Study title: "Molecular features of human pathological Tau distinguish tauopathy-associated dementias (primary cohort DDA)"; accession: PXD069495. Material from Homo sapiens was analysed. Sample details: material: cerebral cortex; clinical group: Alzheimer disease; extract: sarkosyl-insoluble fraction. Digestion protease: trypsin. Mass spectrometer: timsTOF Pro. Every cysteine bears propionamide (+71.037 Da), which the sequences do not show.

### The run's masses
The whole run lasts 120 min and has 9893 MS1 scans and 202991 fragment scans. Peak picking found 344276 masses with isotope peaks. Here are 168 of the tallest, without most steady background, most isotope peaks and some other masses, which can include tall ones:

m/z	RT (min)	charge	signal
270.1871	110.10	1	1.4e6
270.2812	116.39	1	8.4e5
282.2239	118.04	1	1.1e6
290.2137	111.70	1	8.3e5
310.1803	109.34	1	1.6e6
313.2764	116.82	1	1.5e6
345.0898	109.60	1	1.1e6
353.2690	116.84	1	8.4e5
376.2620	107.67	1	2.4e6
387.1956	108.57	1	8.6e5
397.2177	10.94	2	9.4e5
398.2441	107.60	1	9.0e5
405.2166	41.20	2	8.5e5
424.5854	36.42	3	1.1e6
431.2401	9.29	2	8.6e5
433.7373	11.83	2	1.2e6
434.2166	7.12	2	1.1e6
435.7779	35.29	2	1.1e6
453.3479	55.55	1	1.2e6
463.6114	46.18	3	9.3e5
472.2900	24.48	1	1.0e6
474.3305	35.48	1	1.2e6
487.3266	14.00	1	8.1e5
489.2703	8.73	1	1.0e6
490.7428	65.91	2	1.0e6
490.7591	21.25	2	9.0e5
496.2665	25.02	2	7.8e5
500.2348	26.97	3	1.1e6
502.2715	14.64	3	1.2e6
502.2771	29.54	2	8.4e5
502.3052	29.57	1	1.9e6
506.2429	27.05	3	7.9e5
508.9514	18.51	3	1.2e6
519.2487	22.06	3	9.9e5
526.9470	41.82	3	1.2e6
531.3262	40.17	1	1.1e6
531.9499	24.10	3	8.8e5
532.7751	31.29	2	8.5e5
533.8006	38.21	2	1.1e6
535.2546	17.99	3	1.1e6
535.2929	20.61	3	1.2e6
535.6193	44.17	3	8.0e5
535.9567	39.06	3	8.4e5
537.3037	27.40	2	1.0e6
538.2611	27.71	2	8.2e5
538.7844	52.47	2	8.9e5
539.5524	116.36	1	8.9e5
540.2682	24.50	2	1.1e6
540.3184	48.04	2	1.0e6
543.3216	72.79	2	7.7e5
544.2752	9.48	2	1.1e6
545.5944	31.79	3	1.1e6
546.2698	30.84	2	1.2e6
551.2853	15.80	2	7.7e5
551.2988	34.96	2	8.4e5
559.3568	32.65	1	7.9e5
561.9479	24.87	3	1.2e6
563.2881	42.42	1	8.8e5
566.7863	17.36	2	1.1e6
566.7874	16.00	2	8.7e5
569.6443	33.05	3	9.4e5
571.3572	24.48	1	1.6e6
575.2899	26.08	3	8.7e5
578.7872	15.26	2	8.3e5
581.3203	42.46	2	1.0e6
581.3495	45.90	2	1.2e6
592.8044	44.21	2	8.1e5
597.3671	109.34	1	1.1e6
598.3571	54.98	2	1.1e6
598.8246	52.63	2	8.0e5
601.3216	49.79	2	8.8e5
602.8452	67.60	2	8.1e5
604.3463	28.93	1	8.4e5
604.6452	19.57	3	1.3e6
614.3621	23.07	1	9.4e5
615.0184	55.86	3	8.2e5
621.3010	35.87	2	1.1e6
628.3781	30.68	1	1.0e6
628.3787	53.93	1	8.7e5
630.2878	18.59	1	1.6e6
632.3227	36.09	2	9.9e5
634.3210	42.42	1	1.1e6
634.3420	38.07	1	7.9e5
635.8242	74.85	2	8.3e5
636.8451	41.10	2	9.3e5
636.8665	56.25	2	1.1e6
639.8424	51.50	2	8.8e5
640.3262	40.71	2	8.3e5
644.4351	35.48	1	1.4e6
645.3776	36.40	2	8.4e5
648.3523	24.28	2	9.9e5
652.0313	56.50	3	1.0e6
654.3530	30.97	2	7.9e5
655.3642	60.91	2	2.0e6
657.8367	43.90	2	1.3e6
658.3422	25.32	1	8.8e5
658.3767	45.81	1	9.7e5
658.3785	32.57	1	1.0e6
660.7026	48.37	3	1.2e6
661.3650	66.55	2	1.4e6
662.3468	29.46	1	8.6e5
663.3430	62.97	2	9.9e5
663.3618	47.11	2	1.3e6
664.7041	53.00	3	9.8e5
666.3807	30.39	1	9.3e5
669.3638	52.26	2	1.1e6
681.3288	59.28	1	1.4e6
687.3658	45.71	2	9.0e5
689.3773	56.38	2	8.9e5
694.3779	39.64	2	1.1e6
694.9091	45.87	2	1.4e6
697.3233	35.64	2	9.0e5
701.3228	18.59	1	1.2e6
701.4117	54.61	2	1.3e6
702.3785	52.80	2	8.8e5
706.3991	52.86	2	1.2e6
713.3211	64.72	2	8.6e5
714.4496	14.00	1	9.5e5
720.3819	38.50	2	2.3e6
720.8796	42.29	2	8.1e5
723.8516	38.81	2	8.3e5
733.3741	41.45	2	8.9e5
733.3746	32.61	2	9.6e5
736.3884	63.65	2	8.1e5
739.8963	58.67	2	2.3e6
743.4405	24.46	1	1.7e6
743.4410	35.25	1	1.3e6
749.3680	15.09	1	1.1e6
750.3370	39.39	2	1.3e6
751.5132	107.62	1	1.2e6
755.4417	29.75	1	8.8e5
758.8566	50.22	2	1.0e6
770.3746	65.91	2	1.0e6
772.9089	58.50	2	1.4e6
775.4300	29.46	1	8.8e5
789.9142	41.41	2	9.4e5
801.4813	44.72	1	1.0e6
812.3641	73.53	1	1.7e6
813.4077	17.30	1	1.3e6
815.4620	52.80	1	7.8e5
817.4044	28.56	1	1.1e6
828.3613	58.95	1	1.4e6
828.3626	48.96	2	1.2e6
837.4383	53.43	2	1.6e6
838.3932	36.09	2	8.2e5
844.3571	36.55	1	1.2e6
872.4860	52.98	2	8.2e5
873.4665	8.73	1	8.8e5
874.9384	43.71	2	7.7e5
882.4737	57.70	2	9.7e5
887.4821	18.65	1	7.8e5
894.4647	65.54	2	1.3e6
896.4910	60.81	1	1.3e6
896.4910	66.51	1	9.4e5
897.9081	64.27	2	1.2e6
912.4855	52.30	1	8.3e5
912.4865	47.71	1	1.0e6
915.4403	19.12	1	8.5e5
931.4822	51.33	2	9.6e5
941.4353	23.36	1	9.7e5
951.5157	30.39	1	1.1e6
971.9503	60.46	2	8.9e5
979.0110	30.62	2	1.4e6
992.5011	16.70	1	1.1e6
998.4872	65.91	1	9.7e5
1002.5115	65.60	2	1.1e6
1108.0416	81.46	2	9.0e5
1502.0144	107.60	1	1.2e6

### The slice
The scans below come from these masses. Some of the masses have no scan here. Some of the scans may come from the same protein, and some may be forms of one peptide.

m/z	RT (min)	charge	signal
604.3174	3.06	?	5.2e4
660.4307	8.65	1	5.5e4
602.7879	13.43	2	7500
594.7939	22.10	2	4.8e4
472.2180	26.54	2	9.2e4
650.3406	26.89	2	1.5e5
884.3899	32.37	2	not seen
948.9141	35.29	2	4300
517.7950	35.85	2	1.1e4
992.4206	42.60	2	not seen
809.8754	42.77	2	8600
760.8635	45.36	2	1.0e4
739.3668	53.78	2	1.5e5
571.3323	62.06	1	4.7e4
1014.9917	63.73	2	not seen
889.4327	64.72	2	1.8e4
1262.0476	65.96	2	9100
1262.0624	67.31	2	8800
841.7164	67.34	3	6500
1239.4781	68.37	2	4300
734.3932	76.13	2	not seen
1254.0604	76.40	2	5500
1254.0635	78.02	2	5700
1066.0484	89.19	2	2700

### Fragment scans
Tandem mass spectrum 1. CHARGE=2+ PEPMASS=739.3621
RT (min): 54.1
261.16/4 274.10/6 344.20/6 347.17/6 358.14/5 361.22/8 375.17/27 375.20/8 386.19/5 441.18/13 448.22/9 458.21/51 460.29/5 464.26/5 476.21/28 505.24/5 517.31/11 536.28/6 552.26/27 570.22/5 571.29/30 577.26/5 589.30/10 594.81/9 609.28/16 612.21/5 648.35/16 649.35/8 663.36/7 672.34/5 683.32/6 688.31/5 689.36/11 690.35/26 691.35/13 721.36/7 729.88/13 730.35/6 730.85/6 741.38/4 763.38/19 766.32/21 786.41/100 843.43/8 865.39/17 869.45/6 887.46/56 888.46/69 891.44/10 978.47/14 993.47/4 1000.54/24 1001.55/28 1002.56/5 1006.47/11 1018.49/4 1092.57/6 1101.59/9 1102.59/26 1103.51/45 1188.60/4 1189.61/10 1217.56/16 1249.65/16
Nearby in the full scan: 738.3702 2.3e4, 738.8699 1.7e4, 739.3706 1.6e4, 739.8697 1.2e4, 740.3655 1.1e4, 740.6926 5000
What it could be:
  IFNPDQDMGVVSR [confident, 99%]
Source protein: Isoform S of Pituitary adenylate cyclase-activating polypeptide type I receptor (ADCYAP1R1, P41586-3)
Peak assignments: b2 (261.16), y3-NH3 (344.20), y3 (361.22), b3 (375.20), y4 (460.29), y5 (517.31), y10²⁺ (552.26), y11²⁺ (609.28), y6 (648.35), precursor-H2O²⁺ (730.35), precursor-NH3²⁺ (730.85), y7 (763.38), y8 (891.44), y9 (1006.47), y10 (1103.51), y11 (1217.56)

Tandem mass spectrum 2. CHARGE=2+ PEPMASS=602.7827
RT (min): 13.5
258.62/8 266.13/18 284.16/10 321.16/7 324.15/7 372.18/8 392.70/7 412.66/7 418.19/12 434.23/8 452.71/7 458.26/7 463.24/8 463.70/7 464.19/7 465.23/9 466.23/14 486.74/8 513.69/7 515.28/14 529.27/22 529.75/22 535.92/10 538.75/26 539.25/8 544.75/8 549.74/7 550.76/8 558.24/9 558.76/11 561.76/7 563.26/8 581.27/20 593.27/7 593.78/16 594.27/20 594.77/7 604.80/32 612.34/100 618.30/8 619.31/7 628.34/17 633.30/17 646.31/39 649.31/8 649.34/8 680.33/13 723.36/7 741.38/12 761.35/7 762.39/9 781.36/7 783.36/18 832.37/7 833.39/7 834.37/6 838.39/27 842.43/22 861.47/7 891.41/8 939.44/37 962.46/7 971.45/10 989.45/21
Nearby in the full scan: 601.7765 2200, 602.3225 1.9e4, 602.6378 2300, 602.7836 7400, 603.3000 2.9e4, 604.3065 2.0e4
What it could be:
  SQM[+15.9949]TEPGPDVK [confident, 99%]
Source protein: Protein IMPACT (IMPACT, Q9P2X3)
Peak assignments: y4 (458.26), PGPDV internal (466.23), y5 (515.28), precursor-H2O²⁺ (593.78), precursor-NH3²⁺ (594.27), y6 (612.34), y7-H2O (723.36), y7 (741.38), y8 (842.43), y9-H2O (971.45), y9 (989.45)

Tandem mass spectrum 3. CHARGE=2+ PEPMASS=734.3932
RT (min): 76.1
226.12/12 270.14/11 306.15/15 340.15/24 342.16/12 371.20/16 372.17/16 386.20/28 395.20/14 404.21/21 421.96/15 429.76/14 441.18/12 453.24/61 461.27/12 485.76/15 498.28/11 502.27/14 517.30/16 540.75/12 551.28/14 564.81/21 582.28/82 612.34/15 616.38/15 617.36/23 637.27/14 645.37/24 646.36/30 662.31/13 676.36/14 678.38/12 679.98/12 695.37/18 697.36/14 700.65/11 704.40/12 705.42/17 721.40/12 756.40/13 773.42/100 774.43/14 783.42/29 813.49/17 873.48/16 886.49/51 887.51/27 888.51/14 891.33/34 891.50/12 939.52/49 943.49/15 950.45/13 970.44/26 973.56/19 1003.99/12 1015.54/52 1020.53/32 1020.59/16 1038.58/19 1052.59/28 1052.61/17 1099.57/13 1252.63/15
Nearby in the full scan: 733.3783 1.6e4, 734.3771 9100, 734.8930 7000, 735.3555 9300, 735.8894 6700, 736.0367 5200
What it could be:
  [-17.0265]-QVELELQQIEQK [confident, 99%]
Source protein: Vacuolar protein sorting-associated protein 52 homolog (VPS52, Q8N1B4)
Peak assignments: b3 (340.15), ELE internal (372.17), y3-H2O (386.20), y3 (404.21), b4 (453.24), y4 (517.30), y9²⁺ (564.81), b5 (582.28), y5 (645.37), b6 (695.37), y6-NH3 (756.40), y6 (773.42), y7 (886.49), y8 (1015.54)

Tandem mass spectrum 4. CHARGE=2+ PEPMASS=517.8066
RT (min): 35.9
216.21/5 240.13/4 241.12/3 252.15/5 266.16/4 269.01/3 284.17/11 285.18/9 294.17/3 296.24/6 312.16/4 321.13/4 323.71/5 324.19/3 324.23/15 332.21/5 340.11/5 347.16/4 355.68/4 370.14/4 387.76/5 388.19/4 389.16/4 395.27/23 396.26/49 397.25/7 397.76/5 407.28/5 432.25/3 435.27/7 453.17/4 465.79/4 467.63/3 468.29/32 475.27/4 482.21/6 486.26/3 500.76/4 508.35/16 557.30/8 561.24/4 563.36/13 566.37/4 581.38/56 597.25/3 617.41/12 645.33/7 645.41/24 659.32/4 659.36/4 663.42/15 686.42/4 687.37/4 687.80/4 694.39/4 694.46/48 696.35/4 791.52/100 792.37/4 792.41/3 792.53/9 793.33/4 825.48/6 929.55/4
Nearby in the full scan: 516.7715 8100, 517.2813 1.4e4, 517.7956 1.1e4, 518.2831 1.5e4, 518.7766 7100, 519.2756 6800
What it could be:
  DGAPLIAIHK [confident, 99%]
Source protein: Haloacid dehalogenase-like hydrolase domain-containing protein 2 (HDHD2, Q9H0R4)
Peak assignments: y2-H2O (266.16), y2 (284.17), PLI internal (324.23), APLI internal (395.27), y7²⁺ (396.26), y3 (397.25), IAIH internal (435.27), y4 (468.29), PLIAI internal (508.35), y5 (581.38), PLIAIH internal (645.41), y6 (694.46), y7 (791.52)

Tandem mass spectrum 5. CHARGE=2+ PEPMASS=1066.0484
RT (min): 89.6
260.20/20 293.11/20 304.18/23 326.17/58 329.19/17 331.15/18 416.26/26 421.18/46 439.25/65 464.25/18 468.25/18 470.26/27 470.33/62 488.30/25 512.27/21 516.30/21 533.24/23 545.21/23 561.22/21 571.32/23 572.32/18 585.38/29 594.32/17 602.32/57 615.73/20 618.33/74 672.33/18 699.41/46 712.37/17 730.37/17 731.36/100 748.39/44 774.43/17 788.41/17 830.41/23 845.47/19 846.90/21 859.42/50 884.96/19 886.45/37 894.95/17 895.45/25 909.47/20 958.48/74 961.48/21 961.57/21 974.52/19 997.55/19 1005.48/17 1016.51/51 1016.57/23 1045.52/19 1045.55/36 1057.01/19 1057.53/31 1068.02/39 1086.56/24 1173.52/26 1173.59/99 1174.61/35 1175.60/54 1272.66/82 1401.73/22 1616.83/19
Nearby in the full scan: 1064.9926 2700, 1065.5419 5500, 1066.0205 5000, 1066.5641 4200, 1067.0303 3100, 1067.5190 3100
What it could be: no confident match

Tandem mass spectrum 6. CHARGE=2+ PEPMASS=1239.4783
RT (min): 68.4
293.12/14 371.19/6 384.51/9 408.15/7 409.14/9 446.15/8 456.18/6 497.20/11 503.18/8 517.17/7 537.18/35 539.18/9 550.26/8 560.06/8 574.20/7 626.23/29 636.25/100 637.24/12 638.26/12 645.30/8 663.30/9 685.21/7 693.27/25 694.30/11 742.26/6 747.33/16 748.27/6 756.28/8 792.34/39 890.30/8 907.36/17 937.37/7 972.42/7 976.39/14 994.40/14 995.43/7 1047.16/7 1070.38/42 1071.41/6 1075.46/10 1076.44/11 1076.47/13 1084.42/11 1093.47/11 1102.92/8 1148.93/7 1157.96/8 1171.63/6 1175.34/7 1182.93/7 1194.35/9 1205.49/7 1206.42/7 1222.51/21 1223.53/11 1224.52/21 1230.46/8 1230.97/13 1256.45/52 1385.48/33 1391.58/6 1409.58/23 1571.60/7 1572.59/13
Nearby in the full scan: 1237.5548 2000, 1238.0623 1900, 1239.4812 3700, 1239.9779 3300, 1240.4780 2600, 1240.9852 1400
What it could be: none found

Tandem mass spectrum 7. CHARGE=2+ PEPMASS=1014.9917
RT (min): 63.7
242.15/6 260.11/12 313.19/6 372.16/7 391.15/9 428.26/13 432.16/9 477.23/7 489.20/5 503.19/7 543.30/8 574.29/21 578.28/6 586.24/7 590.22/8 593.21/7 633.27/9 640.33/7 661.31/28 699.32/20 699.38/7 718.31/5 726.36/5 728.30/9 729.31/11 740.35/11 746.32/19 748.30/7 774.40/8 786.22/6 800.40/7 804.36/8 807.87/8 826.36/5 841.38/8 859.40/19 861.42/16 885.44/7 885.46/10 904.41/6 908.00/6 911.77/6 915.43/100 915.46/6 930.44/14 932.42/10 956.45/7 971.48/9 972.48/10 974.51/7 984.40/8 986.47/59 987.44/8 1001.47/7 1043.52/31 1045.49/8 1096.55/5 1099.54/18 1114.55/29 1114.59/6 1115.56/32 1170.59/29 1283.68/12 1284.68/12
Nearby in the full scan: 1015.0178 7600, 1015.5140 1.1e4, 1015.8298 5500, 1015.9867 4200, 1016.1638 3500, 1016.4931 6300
What it could be:
  GSGDVCGVLALAPGTNAGDGAR [probable, 90%]
Source protein: Probable N-acetyltransferase 14 (NAT14, Q8WUY8)
Peak assignments: b6 (590.22), b8-H2O (728.30), b8 (746.32), b9-H2O (841.38), b9 (859.40), y10 (915.43), b10 (930.44), y11 (986.47), b11 (1043.52), b12-H2O (1096.55), y12 (1099.54), b12 (1114.55), b12 13C (1115.56), y13 (1170.59), y14 (1283.68), y14 13C (1284.68)
Likely co-fragmented peptide: AGLAPETTETPAGASETAQATDLSLSPGGESK (3+), giving b4 (313.19), y5 (477.23), y6 (574.29), b7 (640.33), y7 (661.31), y8 (774.40), b10 (971.48), y10 (974.51)

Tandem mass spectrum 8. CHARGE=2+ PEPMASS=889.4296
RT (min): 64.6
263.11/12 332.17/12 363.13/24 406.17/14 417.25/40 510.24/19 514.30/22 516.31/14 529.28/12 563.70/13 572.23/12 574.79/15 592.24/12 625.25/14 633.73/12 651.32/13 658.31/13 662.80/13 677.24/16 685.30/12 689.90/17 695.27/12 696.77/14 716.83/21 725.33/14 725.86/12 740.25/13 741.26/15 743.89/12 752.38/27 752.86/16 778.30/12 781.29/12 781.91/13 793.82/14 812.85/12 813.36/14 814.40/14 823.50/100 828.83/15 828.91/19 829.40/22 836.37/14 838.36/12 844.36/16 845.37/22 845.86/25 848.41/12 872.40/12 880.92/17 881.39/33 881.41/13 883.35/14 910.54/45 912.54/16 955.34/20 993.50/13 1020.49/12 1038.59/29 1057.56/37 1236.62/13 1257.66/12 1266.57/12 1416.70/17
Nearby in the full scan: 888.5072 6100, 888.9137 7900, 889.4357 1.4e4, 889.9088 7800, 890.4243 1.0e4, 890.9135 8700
What it could be:
  M[+15.9949]SQDDFQSPPIVELR [probable, 90%]
Source protein: Engulfment and cell motility protein 2 (ELMO2, Q96JJ3)
Peak assignments: b3 (363.13), y4 (516.31), b6 (740.25), y7 (823.50), y8 (910.54), b8 (955.34), y9 (1038.59)

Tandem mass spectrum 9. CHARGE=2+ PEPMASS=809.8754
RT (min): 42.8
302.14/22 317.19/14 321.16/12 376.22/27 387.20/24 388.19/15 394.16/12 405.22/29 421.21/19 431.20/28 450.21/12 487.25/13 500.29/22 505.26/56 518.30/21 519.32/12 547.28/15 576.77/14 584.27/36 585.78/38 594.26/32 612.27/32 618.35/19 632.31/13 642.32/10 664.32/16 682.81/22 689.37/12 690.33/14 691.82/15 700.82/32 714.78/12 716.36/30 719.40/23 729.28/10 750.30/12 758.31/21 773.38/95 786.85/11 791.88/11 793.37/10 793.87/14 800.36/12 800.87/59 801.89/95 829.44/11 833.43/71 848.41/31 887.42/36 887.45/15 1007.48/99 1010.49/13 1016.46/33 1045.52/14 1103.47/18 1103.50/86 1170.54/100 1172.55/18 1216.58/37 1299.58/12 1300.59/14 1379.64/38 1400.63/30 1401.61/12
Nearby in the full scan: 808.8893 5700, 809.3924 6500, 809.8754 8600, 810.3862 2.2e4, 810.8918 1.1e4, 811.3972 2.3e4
What it could be:
  FATEYCNTIEGTAK [confident, 99%]
Source protein: Dynamin-1-like protein (DNM1L, O00429)
Peak assignments: y4 (376.22), TEY internal (394.16), b4-H2O (431.20), y5-H2O (487.25), y5 (505.26), y10-H2O²⁺ (576.77), a5 (584.27), y10²⁺ (585.78), b5-H2O (594.26), b5 (612.27), y6 (618.35), y12-H2O²⁺ (691.82), y12²⁺ (700.82), y7 (719.40), precursor-H2O²⁺ (800.87), y8 (833.43), y9 (1007.48), y10 (1170.54), y11 (1299.58), y11 13C (1300.59), y12 (1400.63), b12 (1401.61)

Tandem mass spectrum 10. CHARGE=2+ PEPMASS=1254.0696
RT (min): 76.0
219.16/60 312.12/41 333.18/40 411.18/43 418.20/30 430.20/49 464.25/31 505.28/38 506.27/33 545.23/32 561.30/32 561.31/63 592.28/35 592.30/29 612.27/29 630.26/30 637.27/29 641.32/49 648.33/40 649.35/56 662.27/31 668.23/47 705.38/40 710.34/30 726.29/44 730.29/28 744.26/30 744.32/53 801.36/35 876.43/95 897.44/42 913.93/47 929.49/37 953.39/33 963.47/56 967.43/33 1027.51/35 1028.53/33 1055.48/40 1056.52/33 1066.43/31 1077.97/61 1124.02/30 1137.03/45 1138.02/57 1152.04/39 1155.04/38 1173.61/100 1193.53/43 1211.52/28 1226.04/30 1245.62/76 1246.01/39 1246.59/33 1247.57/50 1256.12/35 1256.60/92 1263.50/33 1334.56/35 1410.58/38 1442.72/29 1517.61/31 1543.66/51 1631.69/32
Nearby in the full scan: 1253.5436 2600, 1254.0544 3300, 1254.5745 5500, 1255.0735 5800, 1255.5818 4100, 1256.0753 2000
What it could be:
  YAYFN[+0.9840]GCSSPTAPLSPMSPPGYK [likely, 80%]
  something unlisted [unlikely, 20%]
Source protein: Gap junction alpha-1 protein (GJA1, P17302), if the peptide is right
Peak assignments: y4 (464.25), b4 (545.23), y5 (561.31), y6 (648.33), y8 (876.43), y9 (963.47), y20²⁺ (1055.48), y21²⁺ (1137.03), y11 (1173.61), b11 (1263.50), b12 (1334.56), y14 (1442.72), b15 (1631.69)

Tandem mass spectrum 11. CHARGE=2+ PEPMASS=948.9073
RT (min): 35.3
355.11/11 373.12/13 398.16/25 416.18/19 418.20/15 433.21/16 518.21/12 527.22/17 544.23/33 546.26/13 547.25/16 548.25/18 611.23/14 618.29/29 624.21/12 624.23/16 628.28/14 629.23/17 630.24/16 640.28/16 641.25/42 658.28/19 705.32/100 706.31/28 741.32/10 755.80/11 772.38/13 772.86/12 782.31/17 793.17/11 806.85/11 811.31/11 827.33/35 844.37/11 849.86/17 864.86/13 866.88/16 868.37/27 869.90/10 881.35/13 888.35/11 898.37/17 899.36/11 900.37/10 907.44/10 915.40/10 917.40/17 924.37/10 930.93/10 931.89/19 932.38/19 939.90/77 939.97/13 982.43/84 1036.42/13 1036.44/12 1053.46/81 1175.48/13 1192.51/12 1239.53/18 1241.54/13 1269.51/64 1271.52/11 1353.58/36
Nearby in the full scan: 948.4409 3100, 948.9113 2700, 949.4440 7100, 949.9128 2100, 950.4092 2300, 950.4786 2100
What it could be:
  QASEQNWANYSAEQN[+0.9840]R [likely, 75%]
  QASEQNWANYSAEQ[+0.9840]NR [unlikely, 25%]
Source protein: Gap junction alpha-1 protein (GJA1, P17302)
Peak assignments (best match): b4-H2O (398.16), b4 (416.18), y3 (418.20), b5-NH3 (527.22), b5 (544.23), y4 (547.25), y5 (618.29), b6-H2O (640.28), b6-NH3 (641.25), b6 (658.28), y6 (705.32), y12²⁺ (741.32), b7-NH3 (827.33), b7 (844.37), y7 (868.37), b8-NH3 (898.37), b8 (915.40), precursor-H2O²⁺ (939.90), y8 (982.43), y9-NH3 (1036.42), y9 (1053.46), b10-NH3 (1175.48), b10 (1192.51), y10 (1239.53), y11 (1353.58)

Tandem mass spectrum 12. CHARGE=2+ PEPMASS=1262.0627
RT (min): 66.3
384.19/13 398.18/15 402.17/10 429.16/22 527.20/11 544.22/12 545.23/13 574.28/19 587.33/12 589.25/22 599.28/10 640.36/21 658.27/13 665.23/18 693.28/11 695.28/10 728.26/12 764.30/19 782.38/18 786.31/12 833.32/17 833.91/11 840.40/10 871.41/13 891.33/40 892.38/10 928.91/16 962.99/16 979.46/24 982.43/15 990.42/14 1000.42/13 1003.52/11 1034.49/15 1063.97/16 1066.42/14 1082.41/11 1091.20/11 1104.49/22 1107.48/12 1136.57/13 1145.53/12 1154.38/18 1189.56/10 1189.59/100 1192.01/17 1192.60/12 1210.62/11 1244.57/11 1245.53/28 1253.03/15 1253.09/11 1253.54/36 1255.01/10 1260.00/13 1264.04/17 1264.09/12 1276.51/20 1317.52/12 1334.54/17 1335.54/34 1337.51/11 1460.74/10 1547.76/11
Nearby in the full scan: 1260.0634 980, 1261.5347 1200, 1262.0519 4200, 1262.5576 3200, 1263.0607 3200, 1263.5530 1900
What it could be:
  YAYFN[+0.9840]GCSSPTAPLSPMSPP[+15.9949]GYK [unlikely, 30%]
  YAYFN[+0.9840]GCSSPTAPLSPM[+15.9949]SPPGYK [unlikely, 15%]
  something unlisted [possible, 55%]
Source protein: Gap junction alpha-1 protein (GJA1, P17302), if the peptide is right
Peak assignments (best match): b3 (398.18), b4 (545.23), b7 (891.33), y9 (979.46), y11 (1189.59), precursor-NH3²⁺ (1253.54), b12-NH3 (1317.52), b12 (1334.54)

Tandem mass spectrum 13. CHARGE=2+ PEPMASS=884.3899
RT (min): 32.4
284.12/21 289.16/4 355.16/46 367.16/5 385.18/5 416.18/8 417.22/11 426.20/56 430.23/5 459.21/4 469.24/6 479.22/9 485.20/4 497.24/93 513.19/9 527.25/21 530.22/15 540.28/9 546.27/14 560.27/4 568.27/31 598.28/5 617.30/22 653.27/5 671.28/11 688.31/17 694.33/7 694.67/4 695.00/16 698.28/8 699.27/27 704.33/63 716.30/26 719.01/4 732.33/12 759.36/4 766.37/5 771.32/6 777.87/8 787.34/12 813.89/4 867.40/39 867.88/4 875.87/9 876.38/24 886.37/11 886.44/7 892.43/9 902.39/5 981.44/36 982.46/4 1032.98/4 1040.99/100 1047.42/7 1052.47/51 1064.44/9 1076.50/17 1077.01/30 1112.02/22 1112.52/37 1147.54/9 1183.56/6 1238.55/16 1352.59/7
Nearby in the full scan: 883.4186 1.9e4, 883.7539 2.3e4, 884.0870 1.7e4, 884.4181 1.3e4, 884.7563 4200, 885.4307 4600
What it could be:
  ASEQNWANYSAEQNR [confident, 99%]
Source protein: Gap junction alpha-1 protein (GJA1, P17302)
Peak assignments: y2 (289.16), b4 (416.18), y3 (417.22), b5-NH3 (513.19), b5 (530.22), y4 (546.27), y5 (617.30), b6-H2O (698.28), b6-NH3 (699.27), y6 (704.33), b6 (716.30), y12-NH3²⁺ (732.33), b7 (787.34), y7 (867.40), precursor-NH3²⁺ (875.87), y8 (981.44), b9-NH3 (1047.42), y9 (1052.47), b9 (1064.44), y10 (1238.55), y11 (1352.59)

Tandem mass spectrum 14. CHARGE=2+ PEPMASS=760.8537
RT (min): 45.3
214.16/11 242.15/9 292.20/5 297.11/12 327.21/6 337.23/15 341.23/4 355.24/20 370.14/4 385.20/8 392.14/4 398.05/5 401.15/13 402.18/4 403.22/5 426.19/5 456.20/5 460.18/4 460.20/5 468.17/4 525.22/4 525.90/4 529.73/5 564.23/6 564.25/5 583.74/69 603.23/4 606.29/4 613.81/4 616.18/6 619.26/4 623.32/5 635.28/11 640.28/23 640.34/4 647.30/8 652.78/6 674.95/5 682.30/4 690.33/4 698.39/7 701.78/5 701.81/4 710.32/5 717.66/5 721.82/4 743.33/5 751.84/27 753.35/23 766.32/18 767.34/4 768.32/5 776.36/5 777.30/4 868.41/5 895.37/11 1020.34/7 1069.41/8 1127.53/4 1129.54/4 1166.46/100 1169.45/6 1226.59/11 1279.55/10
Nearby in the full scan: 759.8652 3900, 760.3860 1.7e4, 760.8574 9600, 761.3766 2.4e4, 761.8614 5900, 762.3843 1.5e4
What it could be:
  QLLPCEMACNEK [confident, 99%]
Source protein: N-acetylneuraminate-9-phosphate synthase (NANS, Q9NR45)
Peak assignments: a2 (214.16), b2 (242.15), b3-H2O (337.23), b3 (355.24), PCE internal (401.15), y4 (564.25), y9²⁺ (583.74), PCEMA internal (603.23), y5 (635.28), y10²⁺ (640.28), precursor-H2O²⁺ (751.84), y6 (766.32), b7-H2O (868.41), y7 (895.37), y8 (1069.41), y9 (1166.46), y10 (1279.55)

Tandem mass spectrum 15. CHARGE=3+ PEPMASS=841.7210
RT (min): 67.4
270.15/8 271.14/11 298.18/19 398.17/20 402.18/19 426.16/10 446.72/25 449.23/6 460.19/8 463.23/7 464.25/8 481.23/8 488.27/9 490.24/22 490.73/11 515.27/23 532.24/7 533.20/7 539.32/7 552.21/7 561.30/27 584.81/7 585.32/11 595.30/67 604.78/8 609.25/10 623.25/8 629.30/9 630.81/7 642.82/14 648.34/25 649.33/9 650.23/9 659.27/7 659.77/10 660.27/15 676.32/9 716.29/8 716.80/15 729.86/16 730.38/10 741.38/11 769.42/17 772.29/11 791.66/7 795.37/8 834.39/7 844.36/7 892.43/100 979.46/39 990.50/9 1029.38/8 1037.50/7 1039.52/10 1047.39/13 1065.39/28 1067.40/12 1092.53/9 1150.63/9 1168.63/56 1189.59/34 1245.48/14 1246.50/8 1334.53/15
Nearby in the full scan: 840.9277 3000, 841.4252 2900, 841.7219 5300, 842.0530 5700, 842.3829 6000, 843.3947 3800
What it could be:
  YAYFN[+0.9840]GCSSPTAPLSPM[+15.9949]SPPGYK [probable, 90%]
Source protein: Gap junction alpha-1 protein (GJA1, P17302)
Peak assignments: PTA internal (270.15), PLS internal (298.18), b3 (398.17), YFN[+0.9840] internal (426.16), y8²⁺ (446.72), y4 (464.25), y9-H2O²⁺ (481.23), y9²⁺ (490.24), y5 (561.30), y11²⁺ (595.30), PLSPM[+15.9949]S internal (629.30), y12²⁺ (630.81), y6 (648.34), b5 (660.27), y14²⁺ (729.86), y7 (795.37), y8 (892.43), y9 (979.46), b9-H2O (1047.39), b9 (1065.39), y10 (1092.53), y11 (1189.59), b11-H2O (1245.48), b12 (1334.53)

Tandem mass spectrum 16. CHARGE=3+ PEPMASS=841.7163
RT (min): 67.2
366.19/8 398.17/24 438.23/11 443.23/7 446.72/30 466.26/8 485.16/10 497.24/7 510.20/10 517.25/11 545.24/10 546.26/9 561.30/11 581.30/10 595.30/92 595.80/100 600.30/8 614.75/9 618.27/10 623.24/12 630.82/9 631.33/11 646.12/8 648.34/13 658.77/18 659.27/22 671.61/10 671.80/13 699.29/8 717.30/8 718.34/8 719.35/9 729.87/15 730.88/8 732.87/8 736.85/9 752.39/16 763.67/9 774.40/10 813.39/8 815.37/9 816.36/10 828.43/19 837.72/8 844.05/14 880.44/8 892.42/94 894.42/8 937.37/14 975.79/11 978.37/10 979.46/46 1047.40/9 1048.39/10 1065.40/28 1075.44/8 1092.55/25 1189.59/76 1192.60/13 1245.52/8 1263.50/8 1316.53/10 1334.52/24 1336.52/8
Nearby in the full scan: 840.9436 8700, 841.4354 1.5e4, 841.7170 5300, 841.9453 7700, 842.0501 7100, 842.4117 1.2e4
Same precursor as scan 15 and at about the same time. Shared peaks include scan 15's y8, y8²⁺, y9, y10, y11, y11²⁺, y12²⁺ and y14²⁺.
What it could be:
  YAYFN[+0.9840]GCSSPTAPLSPM[+15.9949]SPPGYK [likely, 80%]
  YAYFN[+0.9840]GCSSPTAPLSP[+15.9949]MSPPGYK [unlikely, 10%]
Source protein: Gap junction alpha-1 protein (GJA1, P17302)
Peak assignments (best match): b3 (398.17), y8²⁺ (446.72), a4 (517.25), b4 (545.24), y5 (561.30), y11²⁺ (595.30), y11²⁺ 13C (595.80), y12²⁺ (630.82), y6 (648.34), y14²⁺ (729.87), y8-CH4SO (828.43), y8 (892.42), b8 (978.37), y9 (979.46), b9-H2O (1047.40), b9-NH3 (1048.39), b9 (1065.40), y10 (1092.55), y11 (1189.59), b11 (1263.50), b12-H2O (1316.53), b12 (1334.52)

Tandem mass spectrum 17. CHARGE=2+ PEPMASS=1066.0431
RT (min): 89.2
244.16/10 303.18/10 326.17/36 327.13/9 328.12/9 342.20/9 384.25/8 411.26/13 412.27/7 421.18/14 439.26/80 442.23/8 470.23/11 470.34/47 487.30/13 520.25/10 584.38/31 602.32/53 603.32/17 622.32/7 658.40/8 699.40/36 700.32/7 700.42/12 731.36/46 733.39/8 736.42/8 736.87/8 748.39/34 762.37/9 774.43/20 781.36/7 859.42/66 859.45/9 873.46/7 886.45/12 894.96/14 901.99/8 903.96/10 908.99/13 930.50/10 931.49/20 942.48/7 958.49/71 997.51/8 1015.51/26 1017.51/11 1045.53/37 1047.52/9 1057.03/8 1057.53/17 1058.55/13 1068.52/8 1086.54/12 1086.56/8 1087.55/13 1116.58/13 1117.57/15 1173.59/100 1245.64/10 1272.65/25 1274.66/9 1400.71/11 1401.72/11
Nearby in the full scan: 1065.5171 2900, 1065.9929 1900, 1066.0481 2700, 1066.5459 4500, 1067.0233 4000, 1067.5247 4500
What it could be: not identified

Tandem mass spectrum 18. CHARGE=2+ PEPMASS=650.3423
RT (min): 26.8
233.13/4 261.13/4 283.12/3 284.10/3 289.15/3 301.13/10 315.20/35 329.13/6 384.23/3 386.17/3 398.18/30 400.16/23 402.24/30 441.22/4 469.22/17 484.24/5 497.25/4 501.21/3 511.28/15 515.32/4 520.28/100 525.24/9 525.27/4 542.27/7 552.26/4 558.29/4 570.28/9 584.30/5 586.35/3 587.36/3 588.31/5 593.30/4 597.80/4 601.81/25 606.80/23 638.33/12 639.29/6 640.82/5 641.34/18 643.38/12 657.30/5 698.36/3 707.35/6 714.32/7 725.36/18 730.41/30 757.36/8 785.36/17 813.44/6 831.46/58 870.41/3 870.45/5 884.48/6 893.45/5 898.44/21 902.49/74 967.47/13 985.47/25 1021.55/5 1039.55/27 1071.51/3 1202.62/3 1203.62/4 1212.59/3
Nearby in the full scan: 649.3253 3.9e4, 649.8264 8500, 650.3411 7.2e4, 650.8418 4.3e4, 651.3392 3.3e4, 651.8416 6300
What it could be:
  PYHATSGALSPAK [confident, 99%]
Source protein: Gap junction alpha-1 protein (GJA1, P17302)
Peak assignments: a2 (233.13), b2 (261.13), YH internal (301.13), y3 (315.20), y4-H2O (384.23), b3 (398.18), y4 (402.24), a4 (441.22), b4 (469.22), b10-H2O²⁺ (484.24), y11-H2O²⁺ (511.28), y5 (515.32), y11²⁺ (520.28), b5-H2O (552.26), y6 (586.35), y12-NH3²⁺ (593.30), y12²⁺ (601.81), b6-H2O (639.29), precursor-H2O²⁺ (641.34), y7 (643.38), b6 (657.30), b7 (714.32), y8 (730.41), a8 (757.36), b8 (785.36), y9-H2O (813.44), y9 (831.46), a9 (870.45), y10-H2O (884.48), b9 (898.44), y10 (902.49), b10-H2O (967.47), b10 (985.47), y11-H2O (1021.55), y11 (1039.55), y12 (1202.62), y12 13C (1203.62)

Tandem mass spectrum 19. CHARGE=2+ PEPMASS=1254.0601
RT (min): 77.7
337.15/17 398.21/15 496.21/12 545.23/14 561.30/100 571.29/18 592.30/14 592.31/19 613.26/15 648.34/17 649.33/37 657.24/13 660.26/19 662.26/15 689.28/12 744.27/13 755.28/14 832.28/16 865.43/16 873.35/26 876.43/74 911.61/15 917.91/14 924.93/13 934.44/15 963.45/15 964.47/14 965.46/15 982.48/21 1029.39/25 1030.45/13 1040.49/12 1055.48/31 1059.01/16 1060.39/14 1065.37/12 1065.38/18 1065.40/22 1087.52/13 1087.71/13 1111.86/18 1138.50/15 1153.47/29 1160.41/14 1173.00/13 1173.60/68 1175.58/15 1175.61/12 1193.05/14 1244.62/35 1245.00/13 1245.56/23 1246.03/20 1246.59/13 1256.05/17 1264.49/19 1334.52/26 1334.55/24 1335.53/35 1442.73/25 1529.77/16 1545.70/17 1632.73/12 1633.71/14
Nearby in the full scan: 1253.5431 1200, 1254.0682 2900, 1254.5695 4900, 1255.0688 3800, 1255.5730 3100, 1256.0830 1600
Relative to scan 15, this peptide measures about 16.04 Da lighter. The peaks in common include that scan's b5, b9, b12, y5 and y6.
What it could be:
  YAYFN[+0.9840]GCSSPTAPLSPMSPPGYK [probable, 95%]
Source protein: Gap junction alpha-1 protein (GJA1, P17302)
Peak assignments: b4 (545.23), y5 (561.30), y6 (648.34), b5 (660.26), y8 (876.43), y9 (963.45), y20²⁺ (1055.48), b9 (1065.40), y11 (1173.60), y12 (1244.62), precursor-NH3²⁺ (1245.56), b12 (1334.55), y14 (1442.73), y15 (1529.77)

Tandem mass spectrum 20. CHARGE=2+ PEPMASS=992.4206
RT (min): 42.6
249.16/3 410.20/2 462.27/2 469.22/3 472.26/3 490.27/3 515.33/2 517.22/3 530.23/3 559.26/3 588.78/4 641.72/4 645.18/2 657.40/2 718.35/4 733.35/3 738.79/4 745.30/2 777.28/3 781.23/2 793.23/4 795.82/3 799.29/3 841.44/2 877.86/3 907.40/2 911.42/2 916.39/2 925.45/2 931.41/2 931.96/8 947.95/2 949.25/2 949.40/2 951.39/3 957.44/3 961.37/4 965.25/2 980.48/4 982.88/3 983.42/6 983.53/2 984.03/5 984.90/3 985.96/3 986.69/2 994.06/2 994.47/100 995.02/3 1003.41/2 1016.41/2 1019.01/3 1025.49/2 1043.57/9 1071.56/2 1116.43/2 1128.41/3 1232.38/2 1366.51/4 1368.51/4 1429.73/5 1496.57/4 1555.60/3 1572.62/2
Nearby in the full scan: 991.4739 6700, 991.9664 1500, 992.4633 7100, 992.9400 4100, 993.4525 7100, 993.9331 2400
What it could be:
  QTFLQDCEDDGETAAGGR [probable, 90%]
Source protein: Protein IMPACT (IMPACT, Q9P2X3)
Peak assignments: a4 (462.27), b4-H2O (472.26), b4 (490.27), y8 (718.35), b6 (733.35), y14-H2O²⁺ (738.79), y15-NH3²⁺ (795.82), y16²⁺ (877.86), b7 (907.40), precursor-H2O²⁺ (983.42), y13 (1366.51)

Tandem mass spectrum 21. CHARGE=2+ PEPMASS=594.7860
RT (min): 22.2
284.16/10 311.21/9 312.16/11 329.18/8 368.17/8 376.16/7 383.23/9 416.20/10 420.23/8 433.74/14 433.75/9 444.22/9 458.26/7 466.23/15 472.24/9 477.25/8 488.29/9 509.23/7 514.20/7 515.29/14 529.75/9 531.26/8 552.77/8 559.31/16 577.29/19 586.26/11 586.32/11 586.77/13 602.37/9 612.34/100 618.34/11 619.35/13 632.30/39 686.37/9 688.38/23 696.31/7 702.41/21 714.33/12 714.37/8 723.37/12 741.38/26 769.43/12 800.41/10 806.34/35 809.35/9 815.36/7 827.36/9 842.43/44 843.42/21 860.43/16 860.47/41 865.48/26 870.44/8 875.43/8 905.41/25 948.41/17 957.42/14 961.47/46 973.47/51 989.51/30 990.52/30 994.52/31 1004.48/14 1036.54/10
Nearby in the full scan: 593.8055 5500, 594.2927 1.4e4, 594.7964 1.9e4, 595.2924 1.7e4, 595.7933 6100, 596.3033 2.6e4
Against scan 2, the neutral mass is about 15.99 Da lighter. Shared peaks include that scan's y4, y5, y6, y7 and y8. Moved by the same mass: scan 2's y9 to 973.47.
What it could be:
  SQMTEPGPDVK [confident, 99%]
Source protein: Protein IMPACT (IMPACT, Q9P2X3)
Peak assignments: PDV internal (312.16), y4 (458.26), PGPDV internal (466.23), y5 (515.29), precursor-NH3²⁺ (586.26), y6 (612.34), y7-H2O (723.37), y7 (741.38), y8 (842.43), y9 (973.47)

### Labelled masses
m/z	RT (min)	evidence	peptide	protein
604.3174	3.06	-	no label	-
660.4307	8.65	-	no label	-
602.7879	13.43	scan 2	SQM[+15.9949]TEPGPDVK	IMPACT
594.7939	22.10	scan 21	SQMTEPGPDVK	IMPACT
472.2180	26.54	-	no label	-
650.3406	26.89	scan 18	PYHATSGALSPAK	GJA1
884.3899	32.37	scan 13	ASEQNWANYSAEQNR	GJA1
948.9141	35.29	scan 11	QASEQNWANYSAEQN[+0.9840]R (site uncertain)	GJA1
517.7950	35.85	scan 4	DGAPLIAIHK	HDHD2
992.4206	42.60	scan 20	QTFLQDCEDDGETAAGGR	IMPACT
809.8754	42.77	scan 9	FATEYCNTIEGTAK	DNM1L
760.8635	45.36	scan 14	QLLPCEMACNEK	NANS
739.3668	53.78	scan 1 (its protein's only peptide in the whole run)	IFNPDQDMGVVSR	ADCYAP1R1 (rests on one peptide)
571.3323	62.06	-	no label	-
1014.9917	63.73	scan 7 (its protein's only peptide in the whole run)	GSGDVCGVLALAPGTNAGDGAR	NAT14 (rests on one peptide)
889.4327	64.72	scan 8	M[+15.9949]SQDDFQSPPIVELR	ELMO2
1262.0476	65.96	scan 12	YAYFN[+0.9840]GCSSPTAPLSPMSPP[+15.9949]GYK (only a guess)	GJA1, if the peptide is right
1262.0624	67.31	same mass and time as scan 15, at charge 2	YAYFN[+0.9840]GCSSPTAPLSPM[+15.9949]SPPGYK	GJA1
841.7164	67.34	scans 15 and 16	YAYFN[+0.9840]GCSSPTAPLSPM[+15.9949]SPPGYK	GJA1
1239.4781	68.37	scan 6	no label	-
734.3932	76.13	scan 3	[-17.0265]-QVELELQQIEQK	VPS52
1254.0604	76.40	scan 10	YAYFN[+0.9840]GCSSPTAPLSPMSPPGYK (uncertain)	GJA1, if the peptide is right
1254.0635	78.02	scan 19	YAYFN[+0.9840]GCSSPTAPLSPMSPPGYK	GJA1
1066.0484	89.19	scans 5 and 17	no label	-

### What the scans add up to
- Scans 2, 20 and 21: 2 peptides of Protein IMPACT (IMPACT, Q9P2X3). These scans cover residues 117-127 and 230-247 of its 320 residues.
- Scans 11, 13, 15, 16, 18 and 19: 4 peptides of Gap junction alpha-1 protein (GJA1, P17302). These scans cover residues 246-258, 265-287 and 304-319 of its 382 residues. Scans 10 and 12 may belong here too.